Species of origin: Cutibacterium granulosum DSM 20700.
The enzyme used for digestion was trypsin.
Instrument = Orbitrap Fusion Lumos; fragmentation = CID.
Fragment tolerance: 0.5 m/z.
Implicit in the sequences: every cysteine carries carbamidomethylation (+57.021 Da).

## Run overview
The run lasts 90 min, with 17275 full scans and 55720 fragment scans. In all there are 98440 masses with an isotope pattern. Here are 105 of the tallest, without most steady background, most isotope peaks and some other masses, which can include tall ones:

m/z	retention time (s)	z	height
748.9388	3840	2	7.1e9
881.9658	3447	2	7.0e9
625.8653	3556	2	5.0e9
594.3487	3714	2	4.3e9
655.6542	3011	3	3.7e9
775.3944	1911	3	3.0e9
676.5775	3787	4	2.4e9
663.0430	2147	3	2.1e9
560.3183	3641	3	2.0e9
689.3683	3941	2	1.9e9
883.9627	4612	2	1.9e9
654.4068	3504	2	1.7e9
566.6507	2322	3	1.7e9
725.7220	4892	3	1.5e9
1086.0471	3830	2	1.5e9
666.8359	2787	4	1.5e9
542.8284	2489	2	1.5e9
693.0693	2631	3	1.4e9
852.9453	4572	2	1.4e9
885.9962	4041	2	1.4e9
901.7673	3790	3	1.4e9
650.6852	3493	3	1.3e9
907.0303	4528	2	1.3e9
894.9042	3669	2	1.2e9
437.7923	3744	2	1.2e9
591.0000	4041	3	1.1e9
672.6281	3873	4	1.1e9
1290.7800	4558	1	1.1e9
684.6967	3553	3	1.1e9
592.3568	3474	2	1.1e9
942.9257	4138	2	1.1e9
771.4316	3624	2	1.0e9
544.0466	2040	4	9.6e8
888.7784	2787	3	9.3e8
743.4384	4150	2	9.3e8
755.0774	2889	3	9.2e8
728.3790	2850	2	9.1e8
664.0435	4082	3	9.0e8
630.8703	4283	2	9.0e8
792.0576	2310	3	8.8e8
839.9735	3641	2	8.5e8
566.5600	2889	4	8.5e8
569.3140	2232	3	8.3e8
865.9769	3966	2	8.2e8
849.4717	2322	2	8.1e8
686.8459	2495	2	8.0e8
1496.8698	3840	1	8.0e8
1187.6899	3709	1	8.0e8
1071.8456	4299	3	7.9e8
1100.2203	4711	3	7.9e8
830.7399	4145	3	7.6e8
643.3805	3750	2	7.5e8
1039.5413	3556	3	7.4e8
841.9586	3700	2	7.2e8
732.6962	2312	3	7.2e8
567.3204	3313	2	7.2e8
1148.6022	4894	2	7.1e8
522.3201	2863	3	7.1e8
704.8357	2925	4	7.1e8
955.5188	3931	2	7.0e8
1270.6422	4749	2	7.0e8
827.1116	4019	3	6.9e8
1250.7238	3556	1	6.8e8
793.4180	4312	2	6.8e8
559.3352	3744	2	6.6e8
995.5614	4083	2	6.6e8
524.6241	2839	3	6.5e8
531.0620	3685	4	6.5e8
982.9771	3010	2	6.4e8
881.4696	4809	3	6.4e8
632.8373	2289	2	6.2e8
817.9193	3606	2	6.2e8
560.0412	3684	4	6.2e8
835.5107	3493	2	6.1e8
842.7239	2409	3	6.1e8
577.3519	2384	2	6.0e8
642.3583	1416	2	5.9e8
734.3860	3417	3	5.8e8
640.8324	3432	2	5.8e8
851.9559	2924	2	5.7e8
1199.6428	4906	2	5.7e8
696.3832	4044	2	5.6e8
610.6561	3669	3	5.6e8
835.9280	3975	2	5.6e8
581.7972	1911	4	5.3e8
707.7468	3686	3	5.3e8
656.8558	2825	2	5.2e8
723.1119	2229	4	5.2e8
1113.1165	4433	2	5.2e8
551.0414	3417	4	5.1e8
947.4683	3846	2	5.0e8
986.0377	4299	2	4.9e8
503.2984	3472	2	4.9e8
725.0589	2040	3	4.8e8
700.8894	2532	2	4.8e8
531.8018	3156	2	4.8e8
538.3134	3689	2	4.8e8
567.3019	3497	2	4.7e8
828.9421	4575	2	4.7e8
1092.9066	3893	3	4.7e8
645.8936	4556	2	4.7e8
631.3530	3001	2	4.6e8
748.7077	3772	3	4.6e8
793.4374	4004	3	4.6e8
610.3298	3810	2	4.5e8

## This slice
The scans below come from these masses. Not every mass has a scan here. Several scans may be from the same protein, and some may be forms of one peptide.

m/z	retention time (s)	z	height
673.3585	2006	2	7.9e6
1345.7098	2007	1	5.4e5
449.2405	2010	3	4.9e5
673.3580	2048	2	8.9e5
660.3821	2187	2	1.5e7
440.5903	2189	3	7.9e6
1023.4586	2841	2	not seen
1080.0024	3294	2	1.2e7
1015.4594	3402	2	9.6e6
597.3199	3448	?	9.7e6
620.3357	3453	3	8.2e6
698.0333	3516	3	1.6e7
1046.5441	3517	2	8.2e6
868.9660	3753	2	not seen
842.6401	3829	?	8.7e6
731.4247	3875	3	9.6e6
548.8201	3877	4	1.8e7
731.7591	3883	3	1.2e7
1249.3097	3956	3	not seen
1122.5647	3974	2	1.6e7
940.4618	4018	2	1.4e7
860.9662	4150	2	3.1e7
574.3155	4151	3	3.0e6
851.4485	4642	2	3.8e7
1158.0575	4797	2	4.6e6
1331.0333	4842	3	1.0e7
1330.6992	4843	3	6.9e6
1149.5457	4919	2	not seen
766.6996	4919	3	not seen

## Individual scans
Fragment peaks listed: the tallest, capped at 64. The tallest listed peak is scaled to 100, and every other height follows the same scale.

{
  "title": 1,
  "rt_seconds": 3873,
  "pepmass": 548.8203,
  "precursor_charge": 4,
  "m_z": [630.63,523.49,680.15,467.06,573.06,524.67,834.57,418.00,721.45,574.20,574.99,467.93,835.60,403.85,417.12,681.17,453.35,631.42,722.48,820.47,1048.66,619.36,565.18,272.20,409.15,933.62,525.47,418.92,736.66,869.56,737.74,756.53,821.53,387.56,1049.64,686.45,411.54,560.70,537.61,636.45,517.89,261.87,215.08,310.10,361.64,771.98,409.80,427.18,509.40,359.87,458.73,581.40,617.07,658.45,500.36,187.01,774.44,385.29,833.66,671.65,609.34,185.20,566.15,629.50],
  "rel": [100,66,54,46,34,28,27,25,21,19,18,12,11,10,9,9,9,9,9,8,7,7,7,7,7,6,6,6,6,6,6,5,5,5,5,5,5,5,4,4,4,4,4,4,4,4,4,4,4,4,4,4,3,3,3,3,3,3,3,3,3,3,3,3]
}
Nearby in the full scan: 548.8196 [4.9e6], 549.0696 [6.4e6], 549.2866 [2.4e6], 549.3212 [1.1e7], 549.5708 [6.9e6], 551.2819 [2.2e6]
Potential peptides: {"LIHTGQALVDVLVDVPHLPR": "99%"}
What each peak is: 272.20: y2 | 385.29: y3 | 619.36: y5 | 523.49: y9 2+ | 573.06: y10 2+ | 630.63: y11 2+ | 680.15: y12 2+ | 736.66: y13 2+ | 771.98: y14 2+ | 721.45: b7 | 834.57: b8 | 418.00: b8 2+ | 933.62: b9 | 1048.66: b10 | 467.06: y8 2+ or b9 2+ | 722.48: b7 13C | 835.60: b8 13C | 1049.64: b10 13C

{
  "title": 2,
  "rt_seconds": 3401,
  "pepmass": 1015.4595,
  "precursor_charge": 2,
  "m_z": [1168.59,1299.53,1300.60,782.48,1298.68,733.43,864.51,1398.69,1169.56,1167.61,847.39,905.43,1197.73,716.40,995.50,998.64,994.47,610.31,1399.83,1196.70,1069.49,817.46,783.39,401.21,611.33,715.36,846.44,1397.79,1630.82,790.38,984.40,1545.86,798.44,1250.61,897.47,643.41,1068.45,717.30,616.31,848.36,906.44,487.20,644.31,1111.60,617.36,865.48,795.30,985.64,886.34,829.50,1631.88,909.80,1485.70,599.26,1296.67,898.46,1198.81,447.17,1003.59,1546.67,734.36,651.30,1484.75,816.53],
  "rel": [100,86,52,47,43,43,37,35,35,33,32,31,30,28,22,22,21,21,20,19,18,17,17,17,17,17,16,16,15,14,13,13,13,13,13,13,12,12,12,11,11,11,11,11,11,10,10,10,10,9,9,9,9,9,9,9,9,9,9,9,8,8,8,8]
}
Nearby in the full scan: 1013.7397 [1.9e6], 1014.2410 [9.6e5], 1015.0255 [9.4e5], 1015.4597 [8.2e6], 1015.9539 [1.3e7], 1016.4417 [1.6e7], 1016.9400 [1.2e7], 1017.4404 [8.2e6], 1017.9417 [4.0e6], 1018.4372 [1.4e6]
Potential peptides: {"TWQMSTVQYDFNQPER": "90%"}
What each peak is: 401.21: y3 | 643.41: y5 | 790.38: y6 | 905.43: y7 | 1068.45: y8 | 1196.70: y9 | 616.31: b5-H2O | 816.53: b7-H2O | 817.46: b7-NH3 | 1484.75: b12-NH3 | 906.44: y7 13C | 1485.70: b12-NH3 13C

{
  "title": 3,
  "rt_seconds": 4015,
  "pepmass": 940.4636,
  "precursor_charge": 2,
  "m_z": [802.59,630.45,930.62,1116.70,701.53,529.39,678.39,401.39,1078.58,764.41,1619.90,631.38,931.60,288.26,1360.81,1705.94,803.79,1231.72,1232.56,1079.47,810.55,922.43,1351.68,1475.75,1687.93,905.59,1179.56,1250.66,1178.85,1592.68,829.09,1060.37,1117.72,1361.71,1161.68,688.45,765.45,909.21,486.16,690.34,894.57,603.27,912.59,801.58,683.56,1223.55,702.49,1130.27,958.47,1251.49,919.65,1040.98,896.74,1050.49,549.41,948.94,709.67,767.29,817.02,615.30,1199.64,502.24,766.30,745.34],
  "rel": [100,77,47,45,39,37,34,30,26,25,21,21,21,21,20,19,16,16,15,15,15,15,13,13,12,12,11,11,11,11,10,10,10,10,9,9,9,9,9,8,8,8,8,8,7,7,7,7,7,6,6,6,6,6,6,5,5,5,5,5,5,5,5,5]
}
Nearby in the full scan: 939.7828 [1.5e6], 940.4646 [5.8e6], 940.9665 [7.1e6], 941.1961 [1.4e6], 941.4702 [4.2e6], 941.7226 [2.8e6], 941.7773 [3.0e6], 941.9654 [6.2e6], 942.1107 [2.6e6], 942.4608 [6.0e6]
Potential peptides: {"FIGSDEDWQTATQILR": "99%"}
What each peak is: 288.26: y2 | 401.39: y3 | 529.39: y4 | 630.45: y5 | 701.53: y6 | 802.59: y7 | 930.62: y8 | 1116.70: y9 | 1231.72: y10 | 1360.81: y11 | 1475.75: y12 | 1619.90: y14 | 810.55: y14 2+ | 764.41: b7 | 1078.58: b9 | 1179.56: b10 | 1250.66: b11 | 1351.68: b12 | 1592.68: b14 | 1705.94: b15 | 683.56: y6-H2O | 912.59: y8-H2O | 801.58: y14-H2O 2+ | 502.24: b5-H2O | 1161.68: b10-H2O | 1687.93: b15-H2O | 1050.49: a9 | 702.49: y6 13C | 765.45: b7 13C | 803.79: y7 13C | 1079.47: b9 13C | 1117.72: y9 13C | 1232.56: y10 13C | 1251.49: b11 13C | 1361.71: y11 13C

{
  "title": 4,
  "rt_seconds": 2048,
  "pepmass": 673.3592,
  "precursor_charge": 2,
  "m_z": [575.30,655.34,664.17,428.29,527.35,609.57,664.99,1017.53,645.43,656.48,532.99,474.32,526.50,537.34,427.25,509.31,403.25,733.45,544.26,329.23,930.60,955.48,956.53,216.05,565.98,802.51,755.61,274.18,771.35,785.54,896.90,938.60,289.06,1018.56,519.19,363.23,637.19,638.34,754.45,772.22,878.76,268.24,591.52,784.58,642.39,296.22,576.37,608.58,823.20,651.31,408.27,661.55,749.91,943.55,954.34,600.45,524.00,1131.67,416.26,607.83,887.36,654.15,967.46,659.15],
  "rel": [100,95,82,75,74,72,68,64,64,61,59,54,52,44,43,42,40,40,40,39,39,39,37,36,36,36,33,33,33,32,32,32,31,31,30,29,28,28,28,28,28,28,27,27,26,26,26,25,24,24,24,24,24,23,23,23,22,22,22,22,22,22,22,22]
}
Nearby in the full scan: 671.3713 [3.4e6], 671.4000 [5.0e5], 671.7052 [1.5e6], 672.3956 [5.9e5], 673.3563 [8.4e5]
Potential peptides: {"TNLSQQVTAEVR": "99%"}
What each peak is: 274.18: y2 | 403.25: y3 | 474.32: y4 | 575.30: y5 | 802.51: y7 | 930.60: y8 | 1017.53: y9 | 509.31: y9 2+ | 565.98: y10 2+ | 216.05: b2 | 329.23: b3 | 416.26: b4 | 544.26: b5 | 771.35: b7 | 943.55: b9 | 754.45: b7-NH3 | 664.17: precursor-H2O 2+ | 576.37: y5 13C | 1018.56: y9 13C

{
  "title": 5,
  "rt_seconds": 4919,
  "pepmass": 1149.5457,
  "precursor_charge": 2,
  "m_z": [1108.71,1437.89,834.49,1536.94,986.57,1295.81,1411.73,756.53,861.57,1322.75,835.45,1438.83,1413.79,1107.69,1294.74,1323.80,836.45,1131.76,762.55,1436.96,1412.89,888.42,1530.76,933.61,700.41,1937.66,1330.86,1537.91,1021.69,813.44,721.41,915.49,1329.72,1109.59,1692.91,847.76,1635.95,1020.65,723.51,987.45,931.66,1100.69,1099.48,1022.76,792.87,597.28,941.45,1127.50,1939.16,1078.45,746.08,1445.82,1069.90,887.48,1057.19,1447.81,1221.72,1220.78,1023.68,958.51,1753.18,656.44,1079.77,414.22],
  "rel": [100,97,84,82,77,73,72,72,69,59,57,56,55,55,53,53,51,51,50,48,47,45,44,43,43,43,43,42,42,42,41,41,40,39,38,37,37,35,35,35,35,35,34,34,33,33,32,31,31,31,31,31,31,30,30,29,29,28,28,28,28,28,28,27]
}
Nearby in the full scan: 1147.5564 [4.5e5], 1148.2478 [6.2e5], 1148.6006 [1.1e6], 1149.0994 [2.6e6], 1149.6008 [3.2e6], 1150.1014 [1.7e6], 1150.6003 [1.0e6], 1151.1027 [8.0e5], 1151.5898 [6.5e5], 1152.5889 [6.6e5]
Potential peptides: {"[Gln->pyro-Glu]-QAFNPDLSIETIVMTMYDAR": "90%"}
What each peak is: 756.53: y6 | 887.48: y7 | 986.57: y8 | 1099.48: y9 | 1329.72: y11 | 656.44: b6 | 1411.73: b13 | 1294.74: b12-H2O | 987.45: y8 13C | 1412.89: b13 13C

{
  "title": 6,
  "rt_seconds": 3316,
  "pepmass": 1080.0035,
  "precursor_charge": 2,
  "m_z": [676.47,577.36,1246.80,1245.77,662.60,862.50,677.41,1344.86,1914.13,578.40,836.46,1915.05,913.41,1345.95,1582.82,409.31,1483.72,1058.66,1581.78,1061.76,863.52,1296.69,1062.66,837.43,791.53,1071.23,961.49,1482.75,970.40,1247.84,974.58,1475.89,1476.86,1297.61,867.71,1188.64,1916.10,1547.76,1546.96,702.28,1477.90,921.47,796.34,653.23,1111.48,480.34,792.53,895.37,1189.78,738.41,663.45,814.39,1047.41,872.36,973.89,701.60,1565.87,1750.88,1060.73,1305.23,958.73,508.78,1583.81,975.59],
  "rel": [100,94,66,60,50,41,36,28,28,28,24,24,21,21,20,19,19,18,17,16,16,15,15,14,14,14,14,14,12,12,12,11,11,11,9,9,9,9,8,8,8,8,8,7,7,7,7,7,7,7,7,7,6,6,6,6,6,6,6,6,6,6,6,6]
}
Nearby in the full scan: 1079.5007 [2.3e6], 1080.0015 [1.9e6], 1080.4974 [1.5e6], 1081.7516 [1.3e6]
Potential peptides: {"TVCVPRTVGMPCSPCPQGR": "90%"}
What each peak is: 961.49: y8 | 1058.66: y9 | 1246.80: y11 | 814.39: b7 | 913.41: b8 | 1071.23: precursor-H2O 2+ | 1247.84: y11 13C

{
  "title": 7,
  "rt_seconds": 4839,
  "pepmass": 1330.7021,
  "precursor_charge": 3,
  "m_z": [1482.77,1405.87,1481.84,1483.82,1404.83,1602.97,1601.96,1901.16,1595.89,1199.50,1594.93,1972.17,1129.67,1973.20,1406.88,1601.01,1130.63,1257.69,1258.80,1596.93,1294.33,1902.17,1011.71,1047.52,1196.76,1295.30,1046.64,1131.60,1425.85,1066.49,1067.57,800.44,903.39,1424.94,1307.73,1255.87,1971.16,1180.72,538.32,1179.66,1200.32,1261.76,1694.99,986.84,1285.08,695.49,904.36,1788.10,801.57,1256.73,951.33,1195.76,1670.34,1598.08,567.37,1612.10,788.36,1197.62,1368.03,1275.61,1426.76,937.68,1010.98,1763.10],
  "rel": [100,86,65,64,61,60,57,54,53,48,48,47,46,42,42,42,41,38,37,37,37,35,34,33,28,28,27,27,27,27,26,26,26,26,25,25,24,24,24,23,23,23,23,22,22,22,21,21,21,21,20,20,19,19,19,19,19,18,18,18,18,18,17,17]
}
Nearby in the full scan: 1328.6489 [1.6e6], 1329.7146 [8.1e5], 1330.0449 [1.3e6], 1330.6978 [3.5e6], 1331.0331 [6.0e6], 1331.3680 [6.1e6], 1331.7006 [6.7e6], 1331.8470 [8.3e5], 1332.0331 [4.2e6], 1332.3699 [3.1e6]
Potential peptides: {"FIGVLVEHYAGAFPVWLAPTQVLGVPVAEEFDDYLK": "90%"}
What each peak is: 538.32: y4 | 800.44: y6 | 1424.94: y12 | 1481.84: y13 | 1594.93: y14 | 1010.98: y18 2+ | 1195.76: y21 2+ | 1257.69: b12 | 1404.83: b13 | 1601.01: b15 | 1971.16: b18 | 1595.89: b30 2+ | 1307.73: y11-H2O | 1129.67: b10 or y9 | 1258.80: b12 13C | 1425.85: y12 13C

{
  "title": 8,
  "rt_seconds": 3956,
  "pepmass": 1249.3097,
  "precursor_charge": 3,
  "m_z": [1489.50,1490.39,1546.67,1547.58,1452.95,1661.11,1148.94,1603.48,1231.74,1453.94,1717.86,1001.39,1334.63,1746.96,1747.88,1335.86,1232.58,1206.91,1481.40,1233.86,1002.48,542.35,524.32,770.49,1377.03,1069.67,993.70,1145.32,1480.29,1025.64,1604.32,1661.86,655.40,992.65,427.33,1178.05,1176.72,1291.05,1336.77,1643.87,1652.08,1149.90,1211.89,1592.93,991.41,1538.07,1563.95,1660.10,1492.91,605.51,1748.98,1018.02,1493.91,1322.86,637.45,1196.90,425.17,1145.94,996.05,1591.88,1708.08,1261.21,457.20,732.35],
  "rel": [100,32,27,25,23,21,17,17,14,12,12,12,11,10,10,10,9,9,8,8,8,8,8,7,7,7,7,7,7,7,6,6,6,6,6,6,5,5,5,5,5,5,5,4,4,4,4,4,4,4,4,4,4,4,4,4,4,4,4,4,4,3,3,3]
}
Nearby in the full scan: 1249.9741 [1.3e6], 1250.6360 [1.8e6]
Potential peptides: {"TLVIDIDPQGNASTALGVHHDVGTPGTYEVLLEGEK": "90%"}
What each peak is: 1334.63: y12 | 1492.91: y14 | 1211.89: y23 2+ | 1546.67: y30 2+ | 427.33: b4 | 542.35: b5 | 655.40: b6 | 1206.91: b24 2+ | 524.32: b5-H2O | 637.45: b6-H2O | 1592.93: b16-NH3 | 1493.91: y14 13C

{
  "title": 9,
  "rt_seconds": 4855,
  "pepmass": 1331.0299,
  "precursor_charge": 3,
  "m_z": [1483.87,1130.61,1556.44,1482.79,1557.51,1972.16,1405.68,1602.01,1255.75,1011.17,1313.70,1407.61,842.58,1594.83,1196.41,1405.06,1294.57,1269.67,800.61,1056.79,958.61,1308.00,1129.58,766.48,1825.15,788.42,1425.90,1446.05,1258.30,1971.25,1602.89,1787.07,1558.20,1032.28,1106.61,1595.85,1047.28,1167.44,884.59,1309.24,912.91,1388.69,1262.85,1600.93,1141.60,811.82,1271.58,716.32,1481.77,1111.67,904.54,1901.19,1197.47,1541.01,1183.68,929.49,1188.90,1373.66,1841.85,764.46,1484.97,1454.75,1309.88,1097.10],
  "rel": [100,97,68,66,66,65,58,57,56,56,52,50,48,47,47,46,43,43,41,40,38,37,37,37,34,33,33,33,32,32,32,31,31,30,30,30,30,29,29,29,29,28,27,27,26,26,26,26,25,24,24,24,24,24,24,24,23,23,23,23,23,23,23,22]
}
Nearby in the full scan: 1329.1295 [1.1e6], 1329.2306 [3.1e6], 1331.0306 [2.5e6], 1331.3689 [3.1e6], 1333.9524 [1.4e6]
Against scan 7, the neutral mass is about 0.98 Da heavier. Recurring here: scan 7's b15, b18, y6, y13, y14 and y18 2+.
Potential peptides: {"FIGVLVEHYAGAFPVWLAPTQ[Deamidated]VLGVPVAEEFDDYLK": "60%", "FIGVLVEHYAGAFPVWLAPTQVLGVPVAEEFDDYLK via the M+1 peak": "15%"}
The extra dalton could be deamidation or an isotope peak.
What each peak is under the best match: 800.61: y6 | 929.49: y7 | 1129.58: y9 | 1481.77: y13 | 1594.83: y14 | 1011.17: y18 2+ | 1196.41: y21 2+ | 1294.57: y23 2+ | 1600.93: b15 | 1787.07: b16 | 1971.25: b18 | 1255.75: b23 2+ | 1483.87: b14-H2O | 1111.67: b10-H2O or y9-H2O | 1373.66: b26-H2O 2+ or b26-NH3 2+ | 1484.97: b14-H2O 13C | 1595.85: y14 13C

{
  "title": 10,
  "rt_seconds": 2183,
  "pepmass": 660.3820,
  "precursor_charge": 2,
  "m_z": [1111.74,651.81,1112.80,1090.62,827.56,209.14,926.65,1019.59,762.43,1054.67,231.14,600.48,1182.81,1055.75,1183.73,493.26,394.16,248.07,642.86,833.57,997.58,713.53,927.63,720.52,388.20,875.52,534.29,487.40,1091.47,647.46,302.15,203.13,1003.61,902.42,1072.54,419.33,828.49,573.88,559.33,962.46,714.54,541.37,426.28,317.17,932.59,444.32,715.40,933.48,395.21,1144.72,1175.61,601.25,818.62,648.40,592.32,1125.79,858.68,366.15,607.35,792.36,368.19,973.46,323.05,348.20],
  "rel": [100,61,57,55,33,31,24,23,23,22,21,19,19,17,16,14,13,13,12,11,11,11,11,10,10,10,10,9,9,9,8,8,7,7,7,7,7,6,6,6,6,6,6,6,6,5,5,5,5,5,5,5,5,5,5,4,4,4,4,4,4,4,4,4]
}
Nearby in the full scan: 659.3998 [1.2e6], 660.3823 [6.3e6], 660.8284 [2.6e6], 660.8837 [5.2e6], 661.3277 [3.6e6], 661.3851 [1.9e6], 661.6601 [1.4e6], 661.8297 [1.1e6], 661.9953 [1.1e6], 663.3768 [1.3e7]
Potential peptides: {"HAGGAVNILVAAAR": "99%"}
What each peak is: 317.17: y3 | 388.20: y4 | 487.40: y5 | 600.48: y6 | 713.53: y7 | 827.56: y8 | 926.65: y9 | 997.58: y10 | 1054.67: y11 | 1111.74: y12 | 1182.81: y13 | 209.14: b2 | 323.05: b4 | 394.16: b5 | 493.26: b6 | 607.35: b7 | 720.52: b8 | 833.57: b9 | 932.59: b10 | 1003.61: b11 | 248.07: b3-H2O | 366.15: a5 | 651.81: precursor-H2O 2+ | 714.54: y7 13C | 828.49: y8 13C | 927.63: y9 13C | 1055.75: y11 13C | 1112.80: y12 13C | 1183.73: y13 13C

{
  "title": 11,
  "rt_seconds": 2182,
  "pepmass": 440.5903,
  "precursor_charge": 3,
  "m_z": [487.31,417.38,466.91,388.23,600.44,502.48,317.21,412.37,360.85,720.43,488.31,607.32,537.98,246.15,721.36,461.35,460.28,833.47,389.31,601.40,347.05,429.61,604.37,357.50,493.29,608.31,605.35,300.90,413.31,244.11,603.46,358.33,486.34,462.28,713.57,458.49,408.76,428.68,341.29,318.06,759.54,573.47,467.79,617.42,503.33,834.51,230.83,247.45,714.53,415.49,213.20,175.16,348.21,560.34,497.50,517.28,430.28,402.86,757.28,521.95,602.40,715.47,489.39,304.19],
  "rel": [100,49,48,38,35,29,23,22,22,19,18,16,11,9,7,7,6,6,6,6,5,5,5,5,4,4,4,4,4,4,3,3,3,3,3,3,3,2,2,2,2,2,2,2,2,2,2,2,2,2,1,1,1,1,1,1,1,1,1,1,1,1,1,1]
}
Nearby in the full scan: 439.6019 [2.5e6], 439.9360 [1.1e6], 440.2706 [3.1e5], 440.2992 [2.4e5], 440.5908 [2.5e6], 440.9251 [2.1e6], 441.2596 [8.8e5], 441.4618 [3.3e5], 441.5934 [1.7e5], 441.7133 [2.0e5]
The same neutral mass as scan 10, in a different charge state and at about the same time. The peaks in common include scan 10's b7, b8, b9, y3, y4, y5, y6 and y7.
Potential peptides: {"HAGGAVNILVAAAR": "99%"}
What each peak is: 246.15: y2 | 317.21: y3 | 388.23: y4 | 487.31: y5 | 600.44: y6 | 713.57: y7 | 357.50: y7 2+ | 493.29: b6 | 607.32: b7 | 720.43: b8 | 360.85: b8 2+ | 833.47: b9 | 417.38: b9 2+ | 466.91: b10 2+ | 502.48: b11 2+ | 537.98: b12 2+ | 389.31: y4 13C | 488.31: y5 13C | 601.40: y6 13C | 608.31: b7 13C | 714.53: y7 13C | 721.36: b8 13C | 834.51: b9 13C

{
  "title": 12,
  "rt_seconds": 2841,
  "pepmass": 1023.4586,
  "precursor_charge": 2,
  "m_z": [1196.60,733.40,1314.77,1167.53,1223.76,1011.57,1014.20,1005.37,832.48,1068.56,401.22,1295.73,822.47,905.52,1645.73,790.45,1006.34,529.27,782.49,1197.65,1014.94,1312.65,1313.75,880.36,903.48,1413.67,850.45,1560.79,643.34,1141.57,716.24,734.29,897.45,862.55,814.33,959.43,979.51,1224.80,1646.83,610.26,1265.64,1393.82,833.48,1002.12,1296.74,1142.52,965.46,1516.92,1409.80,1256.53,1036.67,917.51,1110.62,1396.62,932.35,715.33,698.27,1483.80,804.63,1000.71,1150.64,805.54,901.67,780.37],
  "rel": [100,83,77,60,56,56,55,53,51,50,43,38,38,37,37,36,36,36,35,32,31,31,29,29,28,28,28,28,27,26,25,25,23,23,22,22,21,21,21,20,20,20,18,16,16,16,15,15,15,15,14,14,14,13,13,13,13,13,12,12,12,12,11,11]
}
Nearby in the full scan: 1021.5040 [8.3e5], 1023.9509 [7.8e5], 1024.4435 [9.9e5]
Compared with scan 2, this peptide measures about 16.00 Da heavier. Shared peaks include that scan's y3, y5, y6, y7, y8 and y9.
Potential peptides: {"TWQM[Oxidation]STVQYDFNQPER": "99%"}
What each peak is: 401.22: y3 | 529.27: y4 | 643.34: y5 | 790.45: y6 | 905.52: y7 | 1068.56: y8 | 1196.60: y9 | 1295.73: y10 | 1396.62: y11 | 1483.80: y12 | 850.45: b7 | 1141.57: b9 | 1256.53: b10 | 1645.73: b13 | 733.40: b6-H2O | 832.48: b7-H2O | 822.47: a7 | 1014.20: precursor-H2O 2+ | 1142.52: b9 13C | 1197.65: y9 13C | 1296.74: y10 13C | 1646.83: b13 13C

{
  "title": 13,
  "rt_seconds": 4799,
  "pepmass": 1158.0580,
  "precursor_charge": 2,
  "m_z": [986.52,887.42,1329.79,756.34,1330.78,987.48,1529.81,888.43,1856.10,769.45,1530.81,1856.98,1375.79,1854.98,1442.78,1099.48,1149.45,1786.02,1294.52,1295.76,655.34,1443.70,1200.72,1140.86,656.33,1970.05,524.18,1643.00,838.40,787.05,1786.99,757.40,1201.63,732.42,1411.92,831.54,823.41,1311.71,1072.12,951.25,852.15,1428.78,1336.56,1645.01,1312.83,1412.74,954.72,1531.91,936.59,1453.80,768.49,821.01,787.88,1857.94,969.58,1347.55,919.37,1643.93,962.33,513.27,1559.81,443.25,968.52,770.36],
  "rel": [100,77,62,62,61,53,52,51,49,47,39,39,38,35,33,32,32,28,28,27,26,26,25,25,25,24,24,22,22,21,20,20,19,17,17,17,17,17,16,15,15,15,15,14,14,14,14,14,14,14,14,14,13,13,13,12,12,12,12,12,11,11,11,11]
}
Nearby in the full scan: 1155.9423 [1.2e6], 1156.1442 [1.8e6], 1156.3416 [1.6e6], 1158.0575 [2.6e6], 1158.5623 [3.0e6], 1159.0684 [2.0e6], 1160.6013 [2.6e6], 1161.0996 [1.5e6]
Against scan 5, this peptide measures about 17.02 Da heavier. Shared peaks include that scan's y6, y7 and y9. Moved by the same mass: that scan's b13 to 1428.78.
Potential peptides: {"QAFNPDLSIETIVMTMYDAR": "99%"}
What each peak is: 524.18: y4 | 756.34: y6 | 887.42: y7 | 1099.48: y9 | 1200.72: y10 | 1442.78: y12 | 1529.81: y13 | 1854.98: y16 | 1428.78: b13 | 1559.81: b14 | 443.25: b4-H2O | 768.49: b7-H2O | 769.45: b7-NH3 | 969.58: b9-NH3 | 655.34: y5 or b6-H2O | 968.52: b9-H2O or y8-H2O | 986.52: y8 or b9 | 1311.71: b12-H2O or y11-H2O | 1329.79: y11 or b12 | 1643.00: y14 or b15-H2O | 1149.45: precursor-H2O 2+ | 757.40: y6 13C | 770.36: b7-NH3 13C | 888.43: y7 13C | 1201.63: y10 13C | 1443.70: y12 13C | 1530.81: y13 13C | 1856.10: y16 13C

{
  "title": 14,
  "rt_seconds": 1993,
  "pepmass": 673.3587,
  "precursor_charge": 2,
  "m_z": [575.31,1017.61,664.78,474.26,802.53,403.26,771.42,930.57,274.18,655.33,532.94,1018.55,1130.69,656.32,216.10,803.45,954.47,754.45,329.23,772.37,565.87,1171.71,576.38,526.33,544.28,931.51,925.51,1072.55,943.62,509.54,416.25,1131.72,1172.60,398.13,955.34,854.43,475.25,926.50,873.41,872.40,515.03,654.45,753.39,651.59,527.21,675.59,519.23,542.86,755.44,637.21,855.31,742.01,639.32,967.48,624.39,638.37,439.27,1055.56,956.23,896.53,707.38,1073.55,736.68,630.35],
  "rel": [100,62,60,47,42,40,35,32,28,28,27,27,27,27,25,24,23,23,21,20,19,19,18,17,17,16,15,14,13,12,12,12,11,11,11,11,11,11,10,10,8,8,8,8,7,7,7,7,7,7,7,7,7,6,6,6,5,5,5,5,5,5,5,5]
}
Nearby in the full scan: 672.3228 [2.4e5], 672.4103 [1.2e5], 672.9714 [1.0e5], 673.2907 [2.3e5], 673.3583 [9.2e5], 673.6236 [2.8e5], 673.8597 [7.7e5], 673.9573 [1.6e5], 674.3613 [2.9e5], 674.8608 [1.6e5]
Same precursor as scan 4. The peaks in common include that scan's y3, y4, y5, y7, y8, y9, y9 2+ and y10 2+.
Potential peptides: {"TNLSQQVTAEVR": "99%"}
What each peak is: 274.18: y2 | 403.26: y3 | 474.26: y4 | 575.31: y5 | 802.53: y7 | 930.57: y8 | 1017.61: y9 | 509.54: y9 2+ | 1130.69: y10 | 565.87: y10 2+ | 216.10: b2 | 329.23: b3 | 416.25: b4 | 544.28: b5 | 771.42: b7 | 872.40: b8 | 943.62: b9 | 1072.55: b10 | 1171.71: b11 | 526.33: b5-H2O | 655.33: b6-NH3 | 753.39: b7-H2O | 754.45: b7-NH3 | 854.43: b8-H2O | 925.51: b9-H2O | 1055.56: b10-NH3 | 664.78: precursor-H2O 2+ | 475.25: y4 13C | 576.38: y5 13C | 755.44: b7-NH3 13C | 772.37: b7 13C | 803.45: y7 13C | 855.31: b8-H2O 13C | 931.51: y8 13C | 1018.55: y9 13C | 1073.55: b10 13C | 1131.72: y10 13C | 1172.60: b11 13C

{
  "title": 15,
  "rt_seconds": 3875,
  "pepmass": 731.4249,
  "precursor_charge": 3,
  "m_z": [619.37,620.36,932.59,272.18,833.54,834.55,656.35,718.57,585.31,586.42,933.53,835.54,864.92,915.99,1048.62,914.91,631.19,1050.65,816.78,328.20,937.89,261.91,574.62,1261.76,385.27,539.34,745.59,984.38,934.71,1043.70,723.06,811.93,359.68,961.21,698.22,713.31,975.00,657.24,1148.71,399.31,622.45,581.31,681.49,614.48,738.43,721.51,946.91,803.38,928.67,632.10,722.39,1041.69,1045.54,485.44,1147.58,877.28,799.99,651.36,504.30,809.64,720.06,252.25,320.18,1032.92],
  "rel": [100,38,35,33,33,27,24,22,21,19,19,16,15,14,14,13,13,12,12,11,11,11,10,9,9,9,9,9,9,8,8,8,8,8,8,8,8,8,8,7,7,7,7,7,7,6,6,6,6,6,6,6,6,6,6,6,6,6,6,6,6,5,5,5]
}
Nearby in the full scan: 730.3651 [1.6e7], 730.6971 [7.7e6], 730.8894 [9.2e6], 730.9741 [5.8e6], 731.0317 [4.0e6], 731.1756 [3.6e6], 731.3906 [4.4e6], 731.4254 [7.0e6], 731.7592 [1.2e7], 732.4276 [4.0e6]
The same neutral mass as scan 1, at another charge and at about the same time. Recurring here: that scan's b7, b10, y2, y3 and y5.
Potential peptides: {"LIHTGQALVDVLVDVPHLPR": "99%"}
What each peak is: 272.18: y2 | 385.27: y3 | 619.37: y5 | 718.57: y6 | 359.68: y6 2+ | 833.54: y7 | 932.59: y8 | 1045.54: y9 | 864.92: y16 2+ | 914.91: y17 2+ | 656.35: y18 3+ | 721.51: b7 | 1048.62: b10 | 1147.58: b11 | 574.62: b11 2+ | 631.19: b12 2+ | 961.21: b18 2+ | 261.91: b5 2+ or y4 2+ | 620.36: y5 13C

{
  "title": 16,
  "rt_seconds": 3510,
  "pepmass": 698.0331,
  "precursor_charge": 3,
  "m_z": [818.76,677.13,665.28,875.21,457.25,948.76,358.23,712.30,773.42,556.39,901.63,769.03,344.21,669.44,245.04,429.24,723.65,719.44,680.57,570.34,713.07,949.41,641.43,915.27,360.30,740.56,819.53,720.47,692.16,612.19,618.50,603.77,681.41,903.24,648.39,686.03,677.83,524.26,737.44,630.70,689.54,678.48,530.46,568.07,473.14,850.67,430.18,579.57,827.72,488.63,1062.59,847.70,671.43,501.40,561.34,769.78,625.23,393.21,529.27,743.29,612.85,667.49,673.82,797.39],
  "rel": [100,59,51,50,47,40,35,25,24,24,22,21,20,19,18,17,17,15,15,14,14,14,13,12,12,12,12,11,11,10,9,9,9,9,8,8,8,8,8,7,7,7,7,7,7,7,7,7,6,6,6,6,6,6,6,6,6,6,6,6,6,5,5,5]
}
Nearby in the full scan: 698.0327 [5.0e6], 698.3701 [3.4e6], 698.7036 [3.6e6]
Potential peptides: {"VPFIVIAGGEDRDGGTVSFR": "90%"}
What each peak is: 677.13: y13 2+ | 712.30: y14 2+ | 769.03: y15 2+ | 818.76: y16 2+ | 875.21: y17 2+ | 948.76: y18 2+ | 665.28: y19 3+ | 344.21: b3 | 457.25: b4 | 556.39: b5 | 669.44: b6 | 740.56: b7 | 797.39: b8 | 641.43: a6 | 648.39: y12 2+ or y6-H2O | 692.16: precursor-H2O 3+

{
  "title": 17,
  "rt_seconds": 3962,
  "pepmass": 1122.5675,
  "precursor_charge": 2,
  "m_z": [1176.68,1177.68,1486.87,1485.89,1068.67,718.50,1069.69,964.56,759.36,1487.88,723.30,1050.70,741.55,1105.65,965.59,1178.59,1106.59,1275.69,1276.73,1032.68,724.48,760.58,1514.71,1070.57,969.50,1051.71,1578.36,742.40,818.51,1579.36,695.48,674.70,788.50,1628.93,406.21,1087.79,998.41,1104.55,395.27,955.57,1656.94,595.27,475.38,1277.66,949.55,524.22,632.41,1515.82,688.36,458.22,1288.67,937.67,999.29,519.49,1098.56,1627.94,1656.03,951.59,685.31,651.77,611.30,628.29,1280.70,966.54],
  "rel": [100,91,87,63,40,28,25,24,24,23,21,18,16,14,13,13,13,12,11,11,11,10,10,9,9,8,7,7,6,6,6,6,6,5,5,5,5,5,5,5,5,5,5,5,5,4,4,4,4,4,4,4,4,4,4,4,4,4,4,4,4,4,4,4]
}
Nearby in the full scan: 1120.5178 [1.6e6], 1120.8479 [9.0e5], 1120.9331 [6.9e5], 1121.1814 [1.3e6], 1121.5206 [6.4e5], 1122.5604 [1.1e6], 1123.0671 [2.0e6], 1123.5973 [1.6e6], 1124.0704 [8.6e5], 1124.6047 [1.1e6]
Potential peptides: {"EAAESTGLPLVPDPGGAAFYGPK": "90%"}
What each peak is: 611.30: y5 | 964.56: y10 | 1176.68: y12 | 1275.69: y13 | 1485.89: y15 | 1656.03: y17 | 759.36: b8 | 969.50: b10 | 1068.67: b11 | 1280.70: b13 | 628.29: b7-H2O | 741.55: b8-H2O | 951.59: b10-H2O | 1050.70: b11-H2O | 965.59: y10 13C | 1051.71: b11-H2O 13C | 1069.69: b11 13C | 1177.68: y12 13C | 1276.73: y13 13C | 1656.94: y17 13C

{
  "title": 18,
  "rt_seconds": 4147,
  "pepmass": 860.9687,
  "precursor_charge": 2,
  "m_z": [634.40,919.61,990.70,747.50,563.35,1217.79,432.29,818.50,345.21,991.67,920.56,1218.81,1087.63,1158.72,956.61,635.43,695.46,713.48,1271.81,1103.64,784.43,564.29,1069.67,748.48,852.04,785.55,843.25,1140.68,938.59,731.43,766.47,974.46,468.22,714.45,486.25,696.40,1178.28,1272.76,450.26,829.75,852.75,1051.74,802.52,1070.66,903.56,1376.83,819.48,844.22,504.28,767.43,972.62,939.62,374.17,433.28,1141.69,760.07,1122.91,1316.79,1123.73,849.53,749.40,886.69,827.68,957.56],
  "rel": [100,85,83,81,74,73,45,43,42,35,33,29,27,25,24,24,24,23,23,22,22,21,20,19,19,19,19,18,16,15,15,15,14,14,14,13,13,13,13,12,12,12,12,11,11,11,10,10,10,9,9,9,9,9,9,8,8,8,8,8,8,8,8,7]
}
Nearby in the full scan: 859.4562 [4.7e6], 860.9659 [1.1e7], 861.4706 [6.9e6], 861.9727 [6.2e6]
Potential peptides: {"TTTTVNLATALAMSGLR": "99%"}
What each peak is: 345.21: y3 | 432.29: y4 | 563.35: y5 | 634.40: y6 | 747.50: y7 | 818.50: y8 | 919.61: y9 | 990.70: y10 | 1103.64: y11 | 1217.79: y12 | 1316.79: y13 | 760.07: y15 2+ | 504.28: b5 | 731.43: b7 | 802.52: b8 | 903.56: b9 | 974.46: b10 | 1087.63: b11 | 1158.72: b12 | 1376.83: b14 | 972.62: y10-H2O | 486.25: b5-H2O | 713.48: b7-H2O | 784.43: b8-H2O | 886.69: b9-NH3 | 956.61: b10-H2O | 1069.67: b11-H2O | 1140.68: b12-H2O | 1271.81: b13-H2O | 852.04: precursor-H2O 2+ | 433.28: y4 13C | 564.29: y5 13C | 635.43: y6 13C | 748.48: y7 13C | 819.48: y8 13C | 920.56: y9 13C | 991.67: y10 13C | 1218.81: y12 13C | 1272.76: b13-H2O 13C

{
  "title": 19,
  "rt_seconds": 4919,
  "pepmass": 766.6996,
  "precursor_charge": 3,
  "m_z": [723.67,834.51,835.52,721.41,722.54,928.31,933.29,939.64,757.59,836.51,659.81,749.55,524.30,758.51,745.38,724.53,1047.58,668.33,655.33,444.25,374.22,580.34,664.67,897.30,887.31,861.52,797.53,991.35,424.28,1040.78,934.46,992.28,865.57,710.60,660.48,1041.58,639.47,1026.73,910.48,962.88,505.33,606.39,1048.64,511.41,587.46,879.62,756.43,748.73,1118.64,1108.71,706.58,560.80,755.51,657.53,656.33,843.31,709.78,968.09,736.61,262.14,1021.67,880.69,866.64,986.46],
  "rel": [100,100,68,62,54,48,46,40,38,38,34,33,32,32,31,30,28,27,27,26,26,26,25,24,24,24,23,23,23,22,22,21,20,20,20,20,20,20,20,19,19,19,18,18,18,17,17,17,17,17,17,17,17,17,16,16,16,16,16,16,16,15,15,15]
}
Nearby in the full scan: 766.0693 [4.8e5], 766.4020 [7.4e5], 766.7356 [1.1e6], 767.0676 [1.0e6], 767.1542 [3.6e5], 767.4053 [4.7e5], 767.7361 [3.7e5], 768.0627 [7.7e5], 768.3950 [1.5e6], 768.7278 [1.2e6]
The same neutral mass as scan 5, in a different charge state and at about the same time. The peaks in common include scan 5's y6, y7 and y8.
Potential peptides: {"[Gln->pyro-Glu]-QAFNPDLSIETIVMTMYDAR": "90%"}
What each peak is: 524.30: y4 | 655.33: y5 | 756.43: y6 | 887.31: y7 | 986.46: y8 | 879.62: y15 2+ | 928.31: y16 2+ | 444.25: b4 | 706.58: b13 2+

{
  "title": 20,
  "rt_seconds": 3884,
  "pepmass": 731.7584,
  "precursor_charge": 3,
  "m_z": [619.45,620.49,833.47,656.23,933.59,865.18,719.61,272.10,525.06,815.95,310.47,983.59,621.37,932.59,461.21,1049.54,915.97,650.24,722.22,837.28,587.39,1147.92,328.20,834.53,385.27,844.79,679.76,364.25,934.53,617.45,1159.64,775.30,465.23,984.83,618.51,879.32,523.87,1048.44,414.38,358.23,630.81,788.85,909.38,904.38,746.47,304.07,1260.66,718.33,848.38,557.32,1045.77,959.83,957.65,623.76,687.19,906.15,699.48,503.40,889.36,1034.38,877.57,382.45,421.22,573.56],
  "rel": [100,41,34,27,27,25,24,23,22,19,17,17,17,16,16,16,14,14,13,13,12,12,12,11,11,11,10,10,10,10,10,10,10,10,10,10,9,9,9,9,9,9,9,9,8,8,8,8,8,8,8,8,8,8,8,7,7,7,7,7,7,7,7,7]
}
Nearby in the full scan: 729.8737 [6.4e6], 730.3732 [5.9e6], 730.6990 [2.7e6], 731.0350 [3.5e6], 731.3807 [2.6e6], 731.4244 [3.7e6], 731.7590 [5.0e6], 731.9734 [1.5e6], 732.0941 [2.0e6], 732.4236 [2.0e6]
Potential peptides: {"LIHTGQALVDVLVDVPHLPR via the M+1 peak": "99%"}
What each peak is: 272.10: y2 | 385.27: y3 | 619.45: y5 | 310.47: y5 2+ | 718.33: y6 | 833.47: y7 | 932.59: y8 | 1045.77: y9 | 382.45: y10 3+ | 983.59: y18 2+ | 656.23: y18 3+ | 364.25: b3 | 465.23: b4 | 933.59: b9 | 525.06: b10 2+ | 1260.66: b12 | 906.15: y17-H2O 2+ | 630.81: b12 2+ or y11 2+ | 620.49: y5 13C | 934.53: b9 13C

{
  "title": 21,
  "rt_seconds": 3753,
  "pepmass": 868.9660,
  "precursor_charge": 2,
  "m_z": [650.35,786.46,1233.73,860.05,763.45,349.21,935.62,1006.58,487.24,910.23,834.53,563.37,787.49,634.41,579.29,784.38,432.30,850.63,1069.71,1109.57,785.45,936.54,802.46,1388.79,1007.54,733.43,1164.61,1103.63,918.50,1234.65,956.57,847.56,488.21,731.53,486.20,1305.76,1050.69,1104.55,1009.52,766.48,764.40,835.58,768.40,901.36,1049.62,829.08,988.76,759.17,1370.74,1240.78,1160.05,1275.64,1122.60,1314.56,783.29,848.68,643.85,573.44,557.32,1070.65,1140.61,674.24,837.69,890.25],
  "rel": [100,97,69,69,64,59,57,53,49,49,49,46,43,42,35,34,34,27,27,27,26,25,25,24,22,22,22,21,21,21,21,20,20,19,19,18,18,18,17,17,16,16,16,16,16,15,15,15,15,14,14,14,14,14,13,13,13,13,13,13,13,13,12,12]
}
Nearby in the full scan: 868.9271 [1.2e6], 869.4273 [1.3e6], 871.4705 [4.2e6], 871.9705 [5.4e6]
Against scan 18, this peptide measures about 15.99 Da heavier. Shared peaks include that scan's b7, b8 and y4. Shifted by that mass: scan 18's y5 to 579.29, y6 to 650.35, y7 to 763.45, y8 to 834.53, y9 to 935.62.
Potential peptides: {"TTTTVNLATALAM[Oxidation]SGLR": "99%"}
What each peak is: 432.30: y4 | 579.29: y5 | 650.35: y6 | 763.45: y7 | 834.53: y8 | 935.62: y9 | 1006.58: y10 | 1233.73: y12 | 731.53: b7 | 802.46: b8 | 1305.76: b13 | 918.50: y9-NH3 | 486.20: b5-H2O | 956.57: b10-H2O | 1069.71: b11-H2O | 1140.61: b12-H2O | 860.05: precursor-H2O 2+ | 764.40: y7 13C | 835.58: y8 13C | 936.54: y9 13C | 1007.54: y10 13C | 1234.65: y12 13C

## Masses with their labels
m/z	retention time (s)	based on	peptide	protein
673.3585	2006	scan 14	TNLSQQVTAEVR	Chromosome partitioning protein ParA (U1GKU6)
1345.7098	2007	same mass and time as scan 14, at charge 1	TNLSQQVTAEVR	Chromosome partitioning protein ParA (U1GKU6)
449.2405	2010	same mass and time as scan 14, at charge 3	TNLSQQVTAEVR	Chromosome partitioning protein ParA (U1GKU6)
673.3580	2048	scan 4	TNLSQQVTAEVR	Chromosome partitioning protein ParA (U1GKU6)
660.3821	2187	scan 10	HAGGAVNILVAAAR	Carbohydrate kinase, PfkB family protein (U1GL80)
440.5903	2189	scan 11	HAGGAVNILVAAAR	Carbohydrate kinase, PfkB family protein (U1GL80)
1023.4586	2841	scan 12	TWQM[Oxidation]STVQYDFNQPER	thrS
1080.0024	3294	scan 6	TVCVPRTVGMPCSPCPQGR	-
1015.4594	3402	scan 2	TWQMSTVQYDFNQPER	thrS
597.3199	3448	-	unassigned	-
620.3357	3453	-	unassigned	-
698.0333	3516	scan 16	VPFIVIAGGEDRDGGTVSFR	thrS
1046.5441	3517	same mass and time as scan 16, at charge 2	VPFIVIAGGEDRDGGTVSFR	thrS
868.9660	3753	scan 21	TTTTVNLATALAM[Oxidation]SGLR	Chromosome partitioning protein ParA (U1GKU6)
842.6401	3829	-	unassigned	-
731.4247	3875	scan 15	LIHTGQALVDVLVDVPHLPR	Carbohydrate kinase, PfkB family protein (U1GL80)
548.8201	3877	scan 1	LIHTGQALVDVLVDVPHLPR	Carbohydrate kinase, PfkB family protein (U1GL80)
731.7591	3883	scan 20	LIHTGQALVDVLVDVPHLPR via the M+1 peak	Carbohydrate kinase, PfkB family protein (U1GL80)
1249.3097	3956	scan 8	TLVIDIDPQGNASTALGVHHDVGTPGTYEVLLEGEK	Chromosome partitioning protein ParA (U1GKU6)
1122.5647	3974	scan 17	EAAESTGLPLVPDPGGAAFYGPK	thrS
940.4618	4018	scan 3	FIGSDEDWQTATQILR	thrS
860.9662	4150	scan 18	TTTTVNLATALAMSGLR	Chromosome partitioning protein ParA (U1GKU6)
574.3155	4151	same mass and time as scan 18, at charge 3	TTTTVNLATALAMSGLR	Chromosome partitioning protein ParA (U1GKU6)
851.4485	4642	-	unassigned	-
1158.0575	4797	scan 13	QAFNPDLSIETIVMTMYDAR	Chromosome partitioning protein ParA (U1GKU6)
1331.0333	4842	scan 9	FIGVLVEHYAGAFPVWLAPTQ[Deamidated]VLGVPVAEEFDDYLK (uncertain)	thrS, if the peptide is right
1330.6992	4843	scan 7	FIGVLVEHYAGAFPVWLAPTQVLGVPVAEEFDDYLK	thrS
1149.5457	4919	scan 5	[Gln->pyro-Glu]-QAFNPDLSIETIVMTMYDAR	Chromosome partitioning protein ParA (U1GKU6)
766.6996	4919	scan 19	[Gln->pyro-Glu]-QAFNPDLSIETIVMTMYDAR	Chromosome partitioning protein ParA (U1GKU6)

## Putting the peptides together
- Scans 1, 10, 11, 15 and 20: 2 peptides of Carbohydrate kinase, PfkB family protein (H641_02833, U1GL80). These scans cover residues 7-26 and 39-52 of its 322 residues.
- Scans 2, 3, 7, 12, 16 and 17: 5 peptides of Threonine--tRNA ligase (thrS, A0A9X5LV16). These scans cover residues 460-498, 510-525, 554-589 and 623-642 of its 683 residues. Scan 9 may belong here too.
- Scans 4, 5, 8, 13, 14, 18, 19 and 21: 4 peptides of Chromosome partitioning protein ParA (H641_03083, U1GKU6). These scans cover residues 63-115 and 219-250 of its 304 residues.